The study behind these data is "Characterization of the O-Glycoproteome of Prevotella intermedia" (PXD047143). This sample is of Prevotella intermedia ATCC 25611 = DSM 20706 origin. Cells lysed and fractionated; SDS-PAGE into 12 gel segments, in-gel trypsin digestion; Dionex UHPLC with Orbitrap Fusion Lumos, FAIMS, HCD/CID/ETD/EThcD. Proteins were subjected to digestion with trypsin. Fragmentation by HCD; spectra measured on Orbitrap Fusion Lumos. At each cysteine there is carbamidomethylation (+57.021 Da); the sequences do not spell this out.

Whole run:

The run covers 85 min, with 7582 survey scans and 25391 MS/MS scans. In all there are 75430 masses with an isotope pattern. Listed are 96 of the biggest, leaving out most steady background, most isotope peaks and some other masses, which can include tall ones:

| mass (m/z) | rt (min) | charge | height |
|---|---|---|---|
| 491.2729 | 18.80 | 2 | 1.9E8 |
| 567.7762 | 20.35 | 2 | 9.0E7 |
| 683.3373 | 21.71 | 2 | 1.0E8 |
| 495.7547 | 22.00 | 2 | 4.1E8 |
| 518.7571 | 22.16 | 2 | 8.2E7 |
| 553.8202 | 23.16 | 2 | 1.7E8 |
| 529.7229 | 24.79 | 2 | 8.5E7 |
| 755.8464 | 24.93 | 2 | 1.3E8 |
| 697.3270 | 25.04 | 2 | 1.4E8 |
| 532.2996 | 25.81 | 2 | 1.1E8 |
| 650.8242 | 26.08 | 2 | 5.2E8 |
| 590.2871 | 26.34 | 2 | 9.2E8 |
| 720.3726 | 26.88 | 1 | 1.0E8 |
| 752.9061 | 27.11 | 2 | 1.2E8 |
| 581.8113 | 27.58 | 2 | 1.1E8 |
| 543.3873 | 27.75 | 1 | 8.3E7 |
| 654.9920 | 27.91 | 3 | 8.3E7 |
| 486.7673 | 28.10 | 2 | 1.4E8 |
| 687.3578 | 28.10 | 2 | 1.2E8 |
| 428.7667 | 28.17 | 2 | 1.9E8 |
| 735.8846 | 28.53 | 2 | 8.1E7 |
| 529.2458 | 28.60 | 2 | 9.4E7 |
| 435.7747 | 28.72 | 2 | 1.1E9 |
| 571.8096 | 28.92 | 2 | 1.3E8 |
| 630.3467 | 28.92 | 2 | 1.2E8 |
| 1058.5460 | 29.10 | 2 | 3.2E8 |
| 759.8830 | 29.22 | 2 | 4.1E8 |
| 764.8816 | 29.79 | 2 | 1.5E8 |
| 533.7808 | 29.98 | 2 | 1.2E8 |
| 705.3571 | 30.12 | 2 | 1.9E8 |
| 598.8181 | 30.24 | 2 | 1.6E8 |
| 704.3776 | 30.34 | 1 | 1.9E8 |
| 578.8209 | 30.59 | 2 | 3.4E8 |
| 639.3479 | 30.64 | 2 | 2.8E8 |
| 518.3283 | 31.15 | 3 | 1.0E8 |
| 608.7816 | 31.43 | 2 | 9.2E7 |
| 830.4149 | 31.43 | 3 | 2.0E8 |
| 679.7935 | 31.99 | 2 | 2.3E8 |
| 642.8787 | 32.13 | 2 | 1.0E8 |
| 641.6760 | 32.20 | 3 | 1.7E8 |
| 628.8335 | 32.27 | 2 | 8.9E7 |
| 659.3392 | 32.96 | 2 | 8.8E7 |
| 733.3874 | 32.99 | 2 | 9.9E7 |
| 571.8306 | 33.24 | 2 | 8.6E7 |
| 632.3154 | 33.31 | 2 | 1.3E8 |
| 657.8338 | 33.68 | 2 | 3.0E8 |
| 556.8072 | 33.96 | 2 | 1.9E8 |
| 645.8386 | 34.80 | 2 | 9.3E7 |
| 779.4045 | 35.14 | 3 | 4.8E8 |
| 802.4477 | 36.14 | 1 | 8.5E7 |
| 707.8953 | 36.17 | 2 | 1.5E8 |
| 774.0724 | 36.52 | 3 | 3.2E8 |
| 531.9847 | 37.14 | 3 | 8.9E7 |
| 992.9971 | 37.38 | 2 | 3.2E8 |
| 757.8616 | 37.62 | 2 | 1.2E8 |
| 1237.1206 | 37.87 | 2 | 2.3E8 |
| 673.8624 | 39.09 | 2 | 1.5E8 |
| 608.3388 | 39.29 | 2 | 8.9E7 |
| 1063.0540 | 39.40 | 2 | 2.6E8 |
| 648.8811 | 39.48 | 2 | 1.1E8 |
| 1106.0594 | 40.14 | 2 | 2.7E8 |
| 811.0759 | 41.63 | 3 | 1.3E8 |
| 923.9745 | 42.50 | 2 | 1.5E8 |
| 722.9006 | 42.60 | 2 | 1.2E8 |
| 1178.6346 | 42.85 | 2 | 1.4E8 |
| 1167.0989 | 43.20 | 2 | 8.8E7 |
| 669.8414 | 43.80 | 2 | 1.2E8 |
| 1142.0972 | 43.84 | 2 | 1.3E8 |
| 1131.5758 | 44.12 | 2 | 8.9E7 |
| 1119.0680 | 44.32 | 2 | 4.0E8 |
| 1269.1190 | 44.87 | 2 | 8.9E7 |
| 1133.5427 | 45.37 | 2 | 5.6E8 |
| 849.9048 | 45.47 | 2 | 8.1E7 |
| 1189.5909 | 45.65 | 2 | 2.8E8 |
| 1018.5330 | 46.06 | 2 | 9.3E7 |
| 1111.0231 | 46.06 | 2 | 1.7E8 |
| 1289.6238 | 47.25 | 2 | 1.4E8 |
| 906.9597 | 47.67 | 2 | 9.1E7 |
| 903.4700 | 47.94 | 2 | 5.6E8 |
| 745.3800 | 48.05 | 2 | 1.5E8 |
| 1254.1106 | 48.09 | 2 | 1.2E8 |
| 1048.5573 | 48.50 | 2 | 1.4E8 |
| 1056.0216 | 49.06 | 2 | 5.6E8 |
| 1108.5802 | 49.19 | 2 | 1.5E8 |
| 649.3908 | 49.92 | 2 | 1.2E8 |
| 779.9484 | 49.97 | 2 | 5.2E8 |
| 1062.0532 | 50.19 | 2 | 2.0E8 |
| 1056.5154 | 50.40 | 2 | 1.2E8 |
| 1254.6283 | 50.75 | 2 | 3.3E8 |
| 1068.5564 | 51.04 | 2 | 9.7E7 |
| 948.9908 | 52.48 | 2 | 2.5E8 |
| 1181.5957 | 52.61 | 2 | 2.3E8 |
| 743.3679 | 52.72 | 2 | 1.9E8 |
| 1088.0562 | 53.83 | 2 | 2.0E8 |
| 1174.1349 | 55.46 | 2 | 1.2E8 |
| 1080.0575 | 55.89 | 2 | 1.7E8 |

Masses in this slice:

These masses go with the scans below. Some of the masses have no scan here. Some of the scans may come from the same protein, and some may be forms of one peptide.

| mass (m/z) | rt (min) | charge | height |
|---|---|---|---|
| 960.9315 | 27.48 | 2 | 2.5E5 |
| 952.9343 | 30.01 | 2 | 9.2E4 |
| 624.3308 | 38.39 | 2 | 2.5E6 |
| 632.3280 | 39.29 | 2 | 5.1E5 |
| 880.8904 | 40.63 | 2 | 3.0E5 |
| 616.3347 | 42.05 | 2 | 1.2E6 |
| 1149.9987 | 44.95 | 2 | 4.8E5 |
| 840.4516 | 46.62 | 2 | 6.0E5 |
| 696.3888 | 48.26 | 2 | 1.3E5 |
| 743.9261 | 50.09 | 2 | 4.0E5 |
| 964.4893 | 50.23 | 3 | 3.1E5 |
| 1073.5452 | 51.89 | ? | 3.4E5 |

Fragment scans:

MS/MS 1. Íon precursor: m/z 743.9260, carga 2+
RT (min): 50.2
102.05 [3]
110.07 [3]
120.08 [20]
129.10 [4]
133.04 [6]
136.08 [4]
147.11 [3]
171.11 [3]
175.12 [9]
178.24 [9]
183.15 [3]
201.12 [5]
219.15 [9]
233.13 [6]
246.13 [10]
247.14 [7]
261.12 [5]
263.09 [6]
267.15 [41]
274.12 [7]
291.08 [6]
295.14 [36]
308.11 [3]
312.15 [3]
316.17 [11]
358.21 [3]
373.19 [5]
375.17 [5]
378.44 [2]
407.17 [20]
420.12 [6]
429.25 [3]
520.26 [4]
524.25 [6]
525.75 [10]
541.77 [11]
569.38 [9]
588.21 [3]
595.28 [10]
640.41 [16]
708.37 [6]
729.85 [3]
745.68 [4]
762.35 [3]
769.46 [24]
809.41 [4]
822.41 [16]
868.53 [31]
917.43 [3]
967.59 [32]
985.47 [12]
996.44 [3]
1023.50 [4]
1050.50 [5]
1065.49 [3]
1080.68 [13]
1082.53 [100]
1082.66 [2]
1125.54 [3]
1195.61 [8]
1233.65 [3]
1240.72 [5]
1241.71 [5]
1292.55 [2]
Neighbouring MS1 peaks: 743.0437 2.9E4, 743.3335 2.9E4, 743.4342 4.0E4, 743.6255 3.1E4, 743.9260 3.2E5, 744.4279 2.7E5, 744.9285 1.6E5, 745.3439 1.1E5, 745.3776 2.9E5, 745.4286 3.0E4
Suggested sequence: VFCIVVEAPLIAR, probability 99%
Labelled peaks:
- 967.59: y(9)
- 868.53: y(8)
- 769.46: y(7)
- 407.17: b(3)
- 120.08: immonium F
- 640.41: y(6)
- 1080.68: y(10)
- 219.15: a(2)
- 175.12: y(1)
- 569.38: y(5)
- 247.14: b(2)
- 133.04: immonium C(cam)
- 1241.71: b(11)
- 373.19: int(CIV)
- 1240.72: y(11)
- 520.26: b(4)
- 102.05: immonium E

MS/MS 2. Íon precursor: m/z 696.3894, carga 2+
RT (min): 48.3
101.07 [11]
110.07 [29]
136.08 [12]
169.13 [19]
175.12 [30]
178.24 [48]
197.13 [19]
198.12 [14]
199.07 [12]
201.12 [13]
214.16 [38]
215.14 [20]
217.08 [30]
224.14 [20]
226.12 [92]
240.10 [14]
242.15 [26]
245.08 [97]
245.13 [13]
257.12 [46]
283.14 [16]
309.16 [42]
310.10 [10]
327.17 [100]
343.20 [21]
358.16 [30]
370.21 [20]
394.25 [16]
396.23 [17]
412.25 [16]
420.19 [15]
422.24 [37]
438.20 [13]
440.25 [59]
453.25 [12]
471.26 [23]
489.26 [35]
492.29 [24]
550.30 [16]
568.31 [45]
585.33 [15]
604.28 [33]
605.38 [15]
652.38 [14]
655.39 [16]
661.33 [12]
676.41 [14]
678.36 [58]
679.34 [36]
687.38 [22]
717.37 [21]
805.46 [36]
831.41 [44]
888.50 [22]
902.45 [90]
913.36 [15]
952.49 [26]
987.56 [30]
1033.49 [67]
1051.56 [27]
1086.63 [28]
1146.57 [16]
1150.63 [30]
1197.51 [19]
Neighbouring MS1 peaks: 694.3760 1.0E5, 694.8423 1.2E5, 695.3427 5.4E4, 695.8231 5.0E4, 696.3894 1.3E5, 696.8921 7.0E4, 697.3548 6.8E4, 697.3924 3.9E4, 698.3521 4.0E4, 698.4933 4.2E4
Suggested sequence: QIVVM(ox)EALGFLR, probability 99%
Labelled peaks:
- 214.16: a(2)
- 805.46: y(7)
- 175.12: y(1)
- 1150.63: y(10)
- 987.56: y(9)-CH4SO
- 1086.63: y(10)-CH4SO
- 1051.56: y(9)
- 952.49: y(8)
- 242.15: b(2)
- 492.29: y(4)
- 888.50: y(8)-CH4SO
- 687.38: precursor-H2O²⁺
- 224.14: b(2)-H2O
- 605.38: y(5)
- 676.41: y(6)
- 101.07: a(1)

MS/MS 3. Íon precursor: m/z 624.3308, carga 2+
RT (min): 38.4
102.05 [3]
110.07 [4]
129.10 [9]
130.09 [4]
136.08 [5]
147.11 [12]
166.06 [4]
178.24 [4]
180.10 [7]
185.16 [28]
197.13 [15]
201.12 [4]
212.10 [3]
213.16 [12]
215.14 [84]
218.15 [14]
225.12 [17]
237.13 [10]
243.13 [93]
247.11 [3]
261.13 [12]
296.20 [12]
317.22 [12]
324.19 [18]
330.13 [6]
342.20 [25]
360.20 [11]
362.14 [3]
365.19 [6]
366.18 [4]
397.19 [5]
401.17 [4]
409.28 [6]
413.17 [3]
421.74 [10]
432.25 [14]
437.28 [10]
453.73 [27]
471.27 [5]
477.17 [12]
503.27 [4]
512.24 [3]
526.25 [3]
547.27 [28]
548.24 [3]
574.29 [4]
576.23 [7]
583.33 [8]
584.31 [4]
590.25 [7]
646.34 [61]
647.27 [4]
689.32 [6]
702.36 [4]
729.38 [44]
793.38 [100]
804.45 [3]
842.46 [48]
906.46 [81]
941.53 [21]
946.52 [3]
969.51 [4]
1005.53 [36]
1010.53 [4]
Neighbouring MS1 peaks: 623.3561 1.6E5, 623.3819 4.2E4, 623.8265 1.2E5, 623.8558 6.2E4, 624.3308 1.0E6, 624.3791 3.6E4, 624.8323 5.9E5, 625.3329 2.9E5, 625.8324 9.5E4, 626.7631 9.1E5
Suggested sequence: ELVIM(ox)VDDVAK, probability 99%
Labelled peaks:
- 793.38: y(7)
- 243.13: b(2)
- 215.14: a(2)
- 906.46: y(8)
- 646.34: y(6)
- 842.46: y(8)-CH4SO
- 729.38: y(7)-CH4SO
- 1005.53: y(9)
- 185.16: int(LV-CO)
- 547.27: y(5)
- 453.73: y(8)²⁺
- 342.20: b(3)
- 941.53: y(9)-CH4SO
- 324.19: b(3)-H2O
- 225.12: b(2)-H2O
- 218.15: y(2)
- 432.25: y(4)
- 213.16: int(LV)
- 261.13: int(IM(ox))
- 317.22: y(3)
- 477.17: int(M(ox)VDD)
- 147.11: y(1)
- 360.20: int(VIM(ox))
- 437.28: b(4)-H2O
- 421.74: y(8)-CH4SO²⁺
- 129.10: y(1)-H2O
- 330.13: int(VDD)
- 365.19: y(7)-CH4SO²⁺
- 397.19: y(7)²⁺
- 471.27: y(9)-CH4SO²⁺
- 130.09: y(1)-NH3
- 584.31: b(5)-H2O
- 503.27: y(9)²⁺
- 401.17: int(DDVA)
- 201.12: y(2)-NH3
- 102.05: a(1)
- 362.14: int(M(ox)VD)
- 247.11: int(M(ox)V)

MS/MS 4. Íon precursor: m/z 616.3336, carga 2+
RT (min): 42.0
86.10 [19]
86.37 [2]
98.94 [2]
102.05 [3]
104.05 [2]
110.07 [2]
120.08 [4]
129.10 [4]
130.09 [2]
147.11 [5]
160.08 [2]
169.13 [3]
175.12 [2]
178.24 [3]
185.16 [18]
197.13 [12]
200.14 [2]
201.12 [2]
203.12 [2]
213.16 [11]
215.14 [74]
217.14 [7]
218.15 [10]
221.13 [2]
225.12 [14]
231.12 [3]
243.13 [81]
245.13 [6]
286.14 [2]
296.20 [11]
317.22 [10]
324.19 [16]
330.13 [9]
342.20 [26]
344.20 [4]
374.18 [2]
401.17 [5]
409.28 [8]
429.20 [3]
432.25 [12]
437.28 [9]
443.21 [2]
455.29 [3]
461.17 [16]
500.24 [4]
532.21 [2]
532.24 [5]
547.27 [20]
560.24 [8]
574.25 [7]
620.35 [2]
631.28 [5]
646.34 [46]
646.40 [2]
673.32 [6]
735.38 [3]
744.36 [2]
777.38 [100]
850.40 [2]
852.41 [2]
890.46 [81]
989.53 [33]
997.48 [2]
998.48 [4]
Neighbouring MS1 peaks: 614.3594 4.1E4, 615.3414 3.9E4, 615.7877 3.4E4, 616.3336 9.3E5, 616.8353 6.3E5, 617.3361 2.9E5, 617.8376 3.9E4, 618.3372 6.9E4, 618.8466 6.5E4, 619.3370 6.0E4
Relative to scan 3, the neutral mass is about 15.99 Da lighter. Recurring here: scan 3's b(2), b(3), y(1), y(2), y(3), y(4), y(5) and y(6). Shifted by that mass: that scan's y(7) to 777.38, y(8) to 890.46, y(9) to 989.53.
Suggested sequence: ELVIMVDDVAK, probability 99%
Labelled peaks:
- 777.38: y(7)
- 243.13: b(2)
- 890.46: y(8)
- 215.14: a(2)
- 646.34: y(6)
- 989.53: y(9)
- 342.20: b(3)
- 547.27: y(5)
- 86.10: immonium L/I
- 185.16: int(LV-CO)
- 324.19: b(3)-H2O
- 461.17: int(MVDD)
- 225.12: b(2)-H2O
- 432.25: y(4)
- 213.16: int(LV)
- 317.22: y(3)
- 218.15: y(2)
- 437.28: b(4)-H2O
- 330.13: int(VDD)
- 217.14: int(IM-CO)
- 245.13: int(IM)
- 147.11: y(1)
- 401.17: int(DDVA)
- 129.10: y(1)-H2O
- 344.20: int(VIM)
- 231.12: int(MV)
- 102.05: a(1)
- 455.29: b(4)
- 429.20: int(VDDV)
- 104.05: immonium M
- 130.09: y(1)-NH3
- 200.14: y(2)-H2O
- 203.12: int(MV-CO)
- 201.12: y(2)-NH3
- 286.14: int(DVA)

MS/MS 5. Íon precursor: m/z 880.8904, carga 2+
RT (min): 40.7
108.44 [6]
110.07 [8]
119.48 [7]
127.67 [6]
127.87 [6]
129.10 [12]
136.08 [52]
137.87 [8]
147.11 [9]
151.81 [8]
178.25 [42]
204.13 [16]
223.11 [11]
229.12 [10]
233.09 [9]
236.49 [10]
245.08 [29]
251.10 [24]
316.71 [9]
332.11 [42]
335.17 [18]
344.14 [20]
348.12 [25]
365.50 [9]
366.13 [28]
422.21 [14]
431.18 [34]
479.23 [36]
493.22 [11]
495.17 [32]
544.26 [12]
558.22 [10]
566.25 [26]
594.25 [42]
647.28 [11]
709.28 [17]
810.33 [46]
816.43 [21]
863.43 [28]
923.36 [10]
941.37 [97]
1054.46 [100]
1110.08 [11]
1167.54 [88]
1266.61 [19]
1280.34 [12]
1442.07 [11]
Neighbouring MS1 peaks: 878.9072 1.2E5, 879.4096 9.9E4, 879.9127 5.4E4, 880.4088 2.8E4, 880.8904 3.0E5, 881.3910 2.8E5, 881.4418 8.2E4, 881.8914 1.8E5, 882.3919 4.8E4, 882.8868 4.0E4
Suggested sequence: YSDEVIIMTDDGSMGK, probability 99%
Labelled peaks:
- 1054.46: y(10)
- 941.37: y(9)
- 136.08: immonium Y
- 810.33: y(8)
- 332.11: int(SDE)
- 479.23: y(5)
- 431.18: int(SDEV)
- 495.17: b(4)
- 245.08: int(DE)
- 366.13: b(3)
- 348.12: b(3)-H2O
- 251.10: b(2)
- 344.14: int(DEV)
- 1266.61: y(12)
- 335.17: y(3)
- 709.28: y(7)
- 204.13: y(2)
- 422.21: y(4)
- 129.10: y(1)-H2O
- 223.11: a(2)
- 923.36: y(9)-H2O
- 229.12: int(EV)
- 147.11: y(1)
- 233.09: b(2)-H2O

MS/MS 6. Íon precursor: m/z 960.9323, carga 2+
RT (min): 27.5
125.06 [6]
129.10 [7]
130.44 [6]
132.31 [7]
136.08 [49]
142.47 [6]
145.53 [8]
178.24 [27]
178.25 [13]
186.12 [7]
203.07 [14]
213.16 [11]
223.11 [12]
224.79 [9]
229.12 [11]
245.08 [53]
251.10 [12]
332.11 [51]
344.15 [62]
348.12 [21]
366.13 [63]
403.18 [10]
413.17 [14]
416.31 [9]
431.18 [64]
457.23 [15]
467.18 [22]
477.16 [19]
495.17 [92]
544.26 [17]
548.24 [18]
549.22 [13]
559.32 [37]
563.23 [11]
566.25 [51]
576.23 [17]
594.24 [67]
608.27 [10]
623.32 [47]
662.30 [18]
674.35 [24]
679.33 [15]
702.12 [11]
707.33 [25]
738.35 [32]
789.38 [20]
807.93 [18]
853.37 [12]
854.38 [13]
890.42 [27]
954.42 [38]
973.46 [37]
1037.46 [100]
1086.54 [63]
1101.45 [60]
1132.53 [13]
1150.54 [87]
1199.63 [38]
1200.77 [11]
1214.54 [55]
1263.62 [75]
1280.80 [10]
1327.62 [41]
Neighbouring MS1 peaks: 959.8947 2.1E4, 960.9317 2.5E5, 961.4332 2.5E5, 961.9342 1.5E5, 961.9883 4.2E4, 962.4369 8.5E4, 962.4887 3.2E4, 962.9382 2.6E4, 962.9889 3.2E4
Against scan 5, this peptide measures about 160.08 Da heavier. Shared peaks include scan 5's b(2), b(3) and b(4). Shifted by that mass: that scan's y(9) to 1101.45 (y(10) here), y(10) to 1214.54 (y(11) here).
Suggested sequence: YSDEVIIM(ox)TDDGSM(ox)GKK, probability 99%
Labelled peaks:
- 1037.46: y(10)-CH4SO
- 495.17: b(4)
- 1150.54: y(11)-CH4SO
- 1263.62: y(12)-CH4SO
- 594.24: b(5)
- 431.18: int(SDEV)
- 366.13: b(3)
- 344.15: int(DEV)
- 1101.45: y(10)
- 1214.54: y(11)
- 566.25: a(5)
- 332.11: int(SDE)
- 136.08: immonium Y
- 623.32: y(6)
- 1327.62: y(12)
- 954.42: y(9)
- 559.32: y(6)-CH4SO
- 738.35: y(7)
- 890.42: y(9)-CH4SO
- 707.33: b(6)
- 674.35: y(7)-CH4SO
- 467.18: a(4)
- 348.12: b(3)-H2O
- 789.38: y(8)-CH4SO
- 477.16: b(4)-H2O
- 576.23: b(5)-H2O
- 457.23: int(DEVI)
- 679.33: a(6)
- 854.38: y(8) 13C
- 251.10: b(2)
- 223.11: a(2)
- 853.37: y(8)
- 129.10: y(1)-H2O

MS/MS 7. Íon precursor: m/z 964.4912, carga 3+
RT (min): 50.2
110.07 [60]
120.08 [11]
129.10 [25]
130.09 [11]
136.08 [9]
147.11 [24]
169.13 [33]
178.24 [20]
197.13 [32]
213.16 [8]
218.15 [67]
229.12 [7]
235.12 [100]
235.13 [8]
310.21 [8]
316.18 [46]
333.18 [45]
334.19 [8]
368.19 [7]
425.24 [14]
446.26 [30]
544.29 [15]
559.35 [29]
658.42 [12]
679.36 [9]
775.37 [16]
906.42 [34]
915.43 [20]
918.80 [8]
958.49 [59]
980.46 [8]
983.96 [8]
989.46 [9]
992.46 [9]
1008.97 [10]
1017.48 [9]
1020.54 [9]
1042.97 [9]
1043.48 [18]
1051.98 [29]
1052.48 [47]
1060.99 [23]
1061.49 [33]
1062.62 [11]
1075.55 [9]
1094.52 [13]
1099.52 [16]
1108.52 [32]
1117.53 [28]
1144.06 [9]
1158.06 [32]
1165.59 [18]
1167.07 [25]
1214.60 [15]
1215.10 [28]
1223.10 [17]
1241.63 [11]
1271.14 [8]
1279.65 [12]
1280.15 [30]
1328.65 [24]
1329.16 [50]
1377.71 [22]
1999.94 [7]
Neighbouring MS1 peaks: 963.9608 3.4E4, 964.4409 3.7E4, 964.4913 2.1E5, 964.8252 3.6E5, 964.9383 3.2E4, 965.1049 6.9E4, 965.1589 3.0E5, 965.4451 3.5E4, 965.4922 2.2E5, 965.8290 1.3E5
Suggested sequence: HPVIDYQAGSLRDDFDFGSLVLIDAK, probability 50%; alternatively HPVIDYQAGSIRDDFDFGSLVLIDAK, probability 50%
Leucine and isoleucine cannot be told apart here.
Labelled peaks (first sequence):
- 235.12: b(2)
- 218.15: y(2)
- 110.07: immonium H
- 958.49: precursor-H2O³⁺
- 1329.16: b(24)-H2O²⁺ 13C
- 1052.48: b(19)-NH3²⁺
- 316.18: b(3)-H2O
- 333.18: y(3)
- 906.42: b(16)-H2O²⁺
- 1061.49: b(19)²⁺ 13C
- 169.13: int(PV-CO)
- 1158.06: b(21)-H2O²⁺
- 1108.52: b(20)-H2O²⁺
- 197.13: int(PV)
- 1280.15: b(23)²⁺
- 446.26: y(4)
- 1051.98: b(19)-H2O²⁺
- 559.35: y(5)
- 1215.10: b(22)-NH3²⁺
- 1117.53: b(20)²⁺
- 129.10: y(1)-H2O
- 1167.07: b(21)²⁺
- 147.11: y(1)
- 1328.65: b(24)-H2O²⁺
- 1060.99: b(19)²⁺
- 1377.71: y(25)²⁺
- 915.43: b(16)²⁺
- 1165.59: y(21)²⁺
- 1223.10: y(22)²⁺
- 775.37: b(14)-H2O²⁺
- 1214.60: b(22)-H2O²⁺
- 544.29: b(5)-H2O
- 425.24: int(PVID)
- 1279.65: y(23)²⁺
- 658.42: y(6)
- 1062.62: y(10)
- 130.09: y(1)-NH3
- 120.08: immonium F
- 1017.48: b(18)²⁺
- 136.08: immonium Y
- 1075.55: y(20)-NH3²⁺
- 334.19: b(3)
- 310.21: int(PVI)
- 980.46: b(17)-NH3²⁺
- 1271.14: b(23)-H2O²⁺
- 213.16: int(VI)
- 918.80: y(25)³⁺
- 229.12: int(ID)

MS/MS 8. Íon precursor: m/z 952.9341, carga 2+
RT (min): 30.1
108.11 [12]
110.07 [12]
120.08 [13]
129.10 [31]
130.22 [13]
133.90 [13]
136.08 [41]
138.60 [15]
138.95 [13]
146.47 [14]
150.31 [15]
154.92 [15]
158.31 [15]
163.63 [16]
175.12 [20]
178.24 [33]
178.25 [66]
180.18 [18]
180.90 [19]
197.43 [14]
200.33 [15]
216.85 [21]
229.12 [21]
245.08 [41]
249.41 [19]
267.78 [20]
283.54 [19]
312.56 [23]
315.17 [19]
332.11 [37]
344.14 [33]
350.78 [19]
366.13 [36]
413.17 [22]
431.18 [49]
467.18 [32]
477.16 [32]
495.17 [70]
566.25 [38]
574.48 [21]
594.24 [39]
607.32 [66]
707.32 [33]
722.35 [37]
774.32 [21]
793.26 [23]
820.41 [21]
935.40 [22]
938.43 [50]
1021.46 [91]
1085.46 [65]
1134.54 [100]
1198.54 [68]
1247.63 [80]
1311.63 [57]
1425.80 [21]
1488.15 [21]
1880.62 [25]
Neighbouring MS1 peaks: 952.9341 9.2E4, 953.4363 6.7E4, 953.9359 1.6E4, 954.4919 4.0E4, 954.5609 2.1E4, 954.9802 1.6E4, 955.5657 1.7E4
Against scan 6, the neutral mass is about 16.00 Da lighter. Shared peaks include scan 6's b(3), b(4), b(5) and b(6). Shifted by that mass: that scan's y(6) to 607.32, y(7) to 722.35, y(9) to 938.43, y(10) to 1085.46, y(11) to 1198.54.
Suggested sequence: YSDEVIIM(ox)TDDGSMGKK, probability 99%
Labelled peaks:
- 1134.54: y(11)-CH4SO
- 1021.46: y(10)-CH4SO
- 1247.63: y(12)-CH4SO
- 495.17: b(4)
- 1198.54: y(11)
- 607.32: y(6)
- 1085.46: y(10)
- 1311.63: y(12)
- 938.43: y(9)
- 431.18: int(SDEV)
- 136.08: immonium Y
- 594.24: b(5)
- 566.25: a(5)
- 722.35: y(7)
- 332.11: int(SDE)
- 366.13: b(3)
- 707.32: b(6)
- 344.14: int(DEV)
- 467.18: a(4)
- 477.16: b(4)-H2O
- 129.10: y(1)-H2O
- 820.41: b(7)

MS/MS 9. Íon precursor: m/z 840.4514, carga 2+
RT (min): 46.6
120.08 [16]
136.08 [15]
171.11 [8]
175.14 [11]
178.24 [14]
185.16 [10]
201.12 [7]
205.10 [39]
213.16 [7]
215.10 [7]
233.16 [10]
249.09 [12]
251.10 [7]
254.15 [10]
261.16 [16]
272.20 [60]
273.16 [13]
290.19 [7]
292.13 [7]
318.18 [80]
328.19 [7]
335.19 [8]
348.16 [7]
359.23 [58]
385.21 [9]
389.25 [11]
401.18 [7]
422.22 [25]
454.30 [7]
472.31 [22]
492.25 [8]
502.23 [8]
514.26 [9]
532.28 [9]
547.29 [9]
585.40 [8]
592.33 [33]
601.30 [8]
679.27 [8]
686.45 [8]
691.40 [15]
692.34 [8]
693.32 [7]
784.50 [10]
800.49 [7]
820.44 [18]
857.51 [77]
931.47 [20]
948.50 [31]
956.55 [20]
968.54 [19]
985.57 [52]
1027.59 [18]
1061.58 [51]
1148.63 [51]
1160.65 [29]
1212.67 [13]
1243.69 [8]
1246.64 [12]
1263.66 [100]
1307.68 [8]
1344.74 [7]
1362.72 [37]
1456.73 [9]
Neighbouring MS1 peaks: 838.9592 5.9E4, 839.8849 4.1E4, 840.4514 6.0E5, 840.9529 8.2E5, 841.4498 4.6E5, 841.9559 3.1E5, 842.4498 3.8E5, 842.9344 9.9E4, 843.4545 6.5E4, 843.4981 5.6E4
Suggested sequence: GTLTM(ox)VIQEVGLSSTK, probability 99%
Labelled peaks:
- 1061.58: y(10)
- 592.33: y(6)
- 948.50: y(9)
- 1160.65: y(11)
- 422.22: y(4)
- 931.47: y(9)-NH3
- 820.44: y(8)
- 691.40: y(7)
- 254.15: b(3)-H2O
- 1307.68: y(12)
- 601.30: b(6)-H2O
- 502.23: b(5)-H2O
- 335.19: y(3)
- 1243.69: y(12)-CH4SO
- 1344.74: y(13)-CH4SO
- 348.16: int(TM(ox)V)

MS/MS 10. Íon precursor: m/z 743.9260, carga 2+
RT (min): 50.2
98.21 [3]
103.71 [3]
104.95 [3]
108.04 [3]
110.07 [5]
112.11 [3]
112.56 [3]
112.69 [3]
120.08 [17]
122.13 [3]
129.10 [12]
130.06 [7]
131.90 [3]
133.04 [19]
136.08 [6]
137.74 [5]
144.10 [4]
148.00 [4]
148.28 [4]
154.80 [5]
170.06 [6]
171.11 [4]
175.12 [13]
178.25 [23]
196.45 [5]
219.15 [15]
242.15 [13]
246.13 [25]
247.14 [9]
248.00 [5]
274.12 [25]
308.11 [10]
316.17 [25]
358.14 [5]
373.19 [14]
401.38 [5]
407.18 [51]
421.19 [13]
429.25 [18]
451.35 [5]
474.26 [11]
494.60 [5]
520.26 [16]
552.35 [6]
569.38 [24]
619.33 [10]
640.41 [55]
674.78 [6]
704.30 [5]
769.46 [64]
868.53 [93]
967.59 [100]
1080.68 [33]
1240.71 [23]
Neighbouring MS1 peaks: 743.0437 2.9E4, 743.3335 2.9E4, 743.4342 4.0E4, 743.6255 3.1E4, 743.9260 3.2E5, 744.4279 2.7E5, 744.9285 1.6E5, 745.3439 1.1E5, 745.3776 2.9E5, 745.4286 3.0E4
The same precursor as scan 1 and at about the same time. Recurring here: that scan's y(1), y(5), y(6), y(7), y(8), y(9), y(10) and y(11).
Suggested sequence: VFCIVVEAPLIAR, probability 99%
Labelled peaks:
- 967.59: y(9)
- 868.53: y(8)
- 769.46: y(7)
- 640.41: y(6)
- 407.18: b(3)
- 1080.68: y(10)
- 246.13: int(CI-CO)
- 274.12: int(CI)
- 569.38: y(5)
- 1240.71: y(11)
- 133.04: immonium C(cam)
- 120.08: immonium F
- 520.26: b(4)
- 219.15: a(2)
- 373.19: int(CIV)
- 175.12: y(1)
- 421.19: int(FCI)
- 619.33: b(5)
- 308.11: int(FC)
- 247.14: b(2)
- 552.35: y(5)-NH3

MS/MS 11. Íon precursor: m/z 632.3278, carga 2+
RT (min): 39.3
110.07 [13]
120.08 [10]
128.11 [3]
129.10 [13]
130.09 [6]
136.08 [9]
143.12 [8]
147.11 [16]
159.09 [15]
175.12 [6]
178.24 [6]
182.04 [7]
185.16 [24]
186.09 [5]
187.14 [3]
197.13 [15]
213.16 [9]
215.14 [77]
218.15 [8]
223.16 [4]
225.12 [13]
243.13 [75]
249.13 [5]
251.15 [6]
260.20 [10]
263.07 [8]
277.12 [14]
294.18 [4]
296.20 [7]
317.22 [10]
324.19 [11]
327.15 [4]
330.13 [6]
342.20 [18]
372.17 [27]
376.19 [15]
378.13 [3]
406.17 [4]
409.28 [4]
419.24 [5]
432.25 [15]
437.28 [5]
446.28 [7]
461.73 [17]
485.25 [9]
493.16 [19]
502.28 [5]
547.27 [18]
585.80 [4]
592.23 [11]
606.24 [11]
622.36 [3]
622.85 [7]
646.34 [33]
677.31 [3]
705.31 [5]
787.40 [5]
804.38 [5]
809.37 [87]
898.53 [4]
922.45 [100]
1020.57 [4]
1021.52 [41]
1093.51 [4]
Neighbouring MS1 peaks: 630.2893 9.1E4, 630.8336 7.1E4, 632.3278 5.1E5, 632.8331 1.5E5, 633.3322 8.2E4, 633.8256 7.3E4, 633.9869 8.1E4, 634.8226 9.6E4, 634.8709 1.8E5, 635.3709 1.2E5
Compared with scan 4, this peptide measures about 31.99 Da heavier. Recurring here: that scan's b(2), b(3), y(1), y(2), y(3), y(4), y(5) and y(6). Shifted by that mass: that scan's y(7) to 809.37, y(8) to 922.45, y(9) to 1021.52.
Suggested sequence: ELVIM(diox)VDDVAK, probability 90%
Labelled peaks:
- 922.45: y(8)
- 809.37: y(7)
- 215.14: a(2)
- 243.13: b(2)
- 1021.52: y(9)
- 646.34: y(6)
- 185.16: int(LV-CO)
- 493.16: int(M(diox)VDD)
- 547.27: y(5)
- 342.20: b(3)
- 461.73: y(8)²⁺
- 147.11: y(1)
- 432.25: y(4)
- 376.19: int(VIM(diox))
- 277.12: int(IM(diox))
- 225.12: b(2)-H2O
- 129.10: y(1)-H2O
- 324.19: b(3)-H2O
- 317.22: y(3)
- 213.16: int(LV)
- 218.15: y(2)
- 330.13: int(VDD)
- 130.09: y(1)-NH3
- 249.13: int(IM(diox)-CO)
- 437.28: b(4)-H2O
- 378.13: int(M(diox)VD)

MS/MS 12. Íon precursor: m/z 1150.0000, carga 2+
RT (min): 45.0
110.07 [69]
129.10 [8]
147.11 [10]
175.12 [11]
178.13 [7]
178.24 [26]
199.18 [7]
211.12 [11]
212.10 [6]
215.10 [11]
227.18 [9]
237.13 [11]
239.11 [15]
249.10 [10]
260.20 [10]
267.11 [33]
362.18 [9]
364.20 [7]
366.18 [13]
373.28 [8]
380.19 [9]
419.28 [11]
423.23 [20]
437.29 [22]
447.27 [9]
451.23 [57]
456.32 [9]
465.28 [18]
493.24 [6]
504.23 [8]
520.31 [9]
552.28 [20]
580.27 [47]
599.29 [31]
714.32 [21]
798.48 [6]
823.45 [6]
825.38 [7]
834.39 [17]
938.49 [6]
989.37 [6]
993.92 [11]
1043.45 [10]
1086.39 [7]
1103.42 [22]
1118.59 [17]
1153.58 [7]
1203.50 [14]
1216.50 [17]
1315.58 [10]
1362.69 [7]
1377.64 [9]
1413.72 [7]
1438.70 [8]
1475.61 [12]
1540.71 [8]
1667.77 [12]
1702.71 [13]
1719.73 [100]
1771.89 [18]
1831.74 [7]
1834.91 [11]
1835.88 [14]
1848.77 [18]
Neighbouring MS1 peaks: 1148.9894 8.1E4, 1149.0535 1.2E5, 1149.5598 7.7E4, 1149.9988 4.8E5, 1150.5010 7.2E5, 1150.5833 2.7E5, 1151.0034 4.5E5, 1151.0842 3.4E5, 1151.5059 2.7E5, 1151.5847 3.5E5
Suggested sequence: DVVHEPFCVINCDDFYNR, probability 99%
Labelled peaks:
- 1719.73: y(13)
- 110.07: immonium H
- 451.23: b(4)
- 580.27: b(5)
- 267.11: int(HE)
- 599.29: y(4)
- 1103.42: y(8)
- 714.32: y(5)
- 423.23: a(4)
- 552.28: a(5)
- 1848.77: y(14)
- 1216.50: y(9)
- 239.11: int(HE-CO)
- 366.18: int(VHE)
- 1702.71: y(13)-NH3
- 1475.61: y(11)
- 237.13: int(VH)
- 215.10: b(2)
- 175.12: y(1)
- 249.10: int(HE-H2O)
- 1315.58: y(10)
- 504.23: int(PFCV)
- 1831.74: y(14)-NH3
- 1086.39: y(8)-NH3
- 989.37: y(7)

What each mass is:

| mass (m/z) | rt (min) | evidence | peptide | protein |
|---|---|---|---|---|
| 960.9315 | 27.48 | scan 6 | YSDEVIIM(ox)TDDGSM(ox)GKK | Glutamate synthase small subunit (Q5XW15) |
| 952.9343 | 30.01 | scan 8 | YSDEVIIM(ox)TDDGSMGKK | Glutamate synthase small subunit (Q5XW15) |
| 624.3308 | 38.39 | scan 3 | ELVIM(ox)VDDVAK | Glutamate synthase small subunit (Q5XW15) |
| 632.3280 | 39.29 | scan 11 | ELVIM(diox)VDDVAK | Glutamate synthase small subunit (Q5XW15) |
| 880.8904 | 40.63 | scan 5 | YSDEVIIMTDDGSMGK | Glutamate synthase small subunit (Q5XW15) |
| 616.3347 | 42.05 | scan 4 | ELVIMVDDVAK | Glutamate synthase small subunit (Q5XW15) |
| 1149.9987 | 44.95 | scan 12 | DVVHEPFCVINCDDFYNR | Nucleotidyltransferase (A0A2G9ICY9) |
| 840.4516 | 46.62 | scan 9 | GTLTM(ox)VIQEVGLSSTK | Glutamate synthase small subunit (Q5XW15) |
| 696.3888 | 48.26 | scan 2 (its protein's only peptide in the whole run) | QIVVM(ox)EALGFLR | RNA polymerase subunit sigma (A0A2G9IGR7) (rests on one peptide) |
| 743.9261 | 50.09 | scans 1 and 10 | VFCIVVEAPLIAR | Glutamate synthase small subunit (Q5XW15) |
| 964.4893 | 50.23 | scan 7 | HPVIDYQAGSLRDDFDFGSLVLIDAK (I or L uncertain) | a variant or close relative of Glycosyltransferase family 2 protein (A0A2M8TL17) |
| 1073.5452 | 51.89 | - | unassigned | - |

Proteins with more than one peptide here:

- Scans 1, 3, 4, 5, 6, 8, 9, 10 and 11: 5 peptides of Glutamate synthase small subunit (Q5XW15). These scans cover residues 14-26, 57-72 and 137-164 of its 784 residues.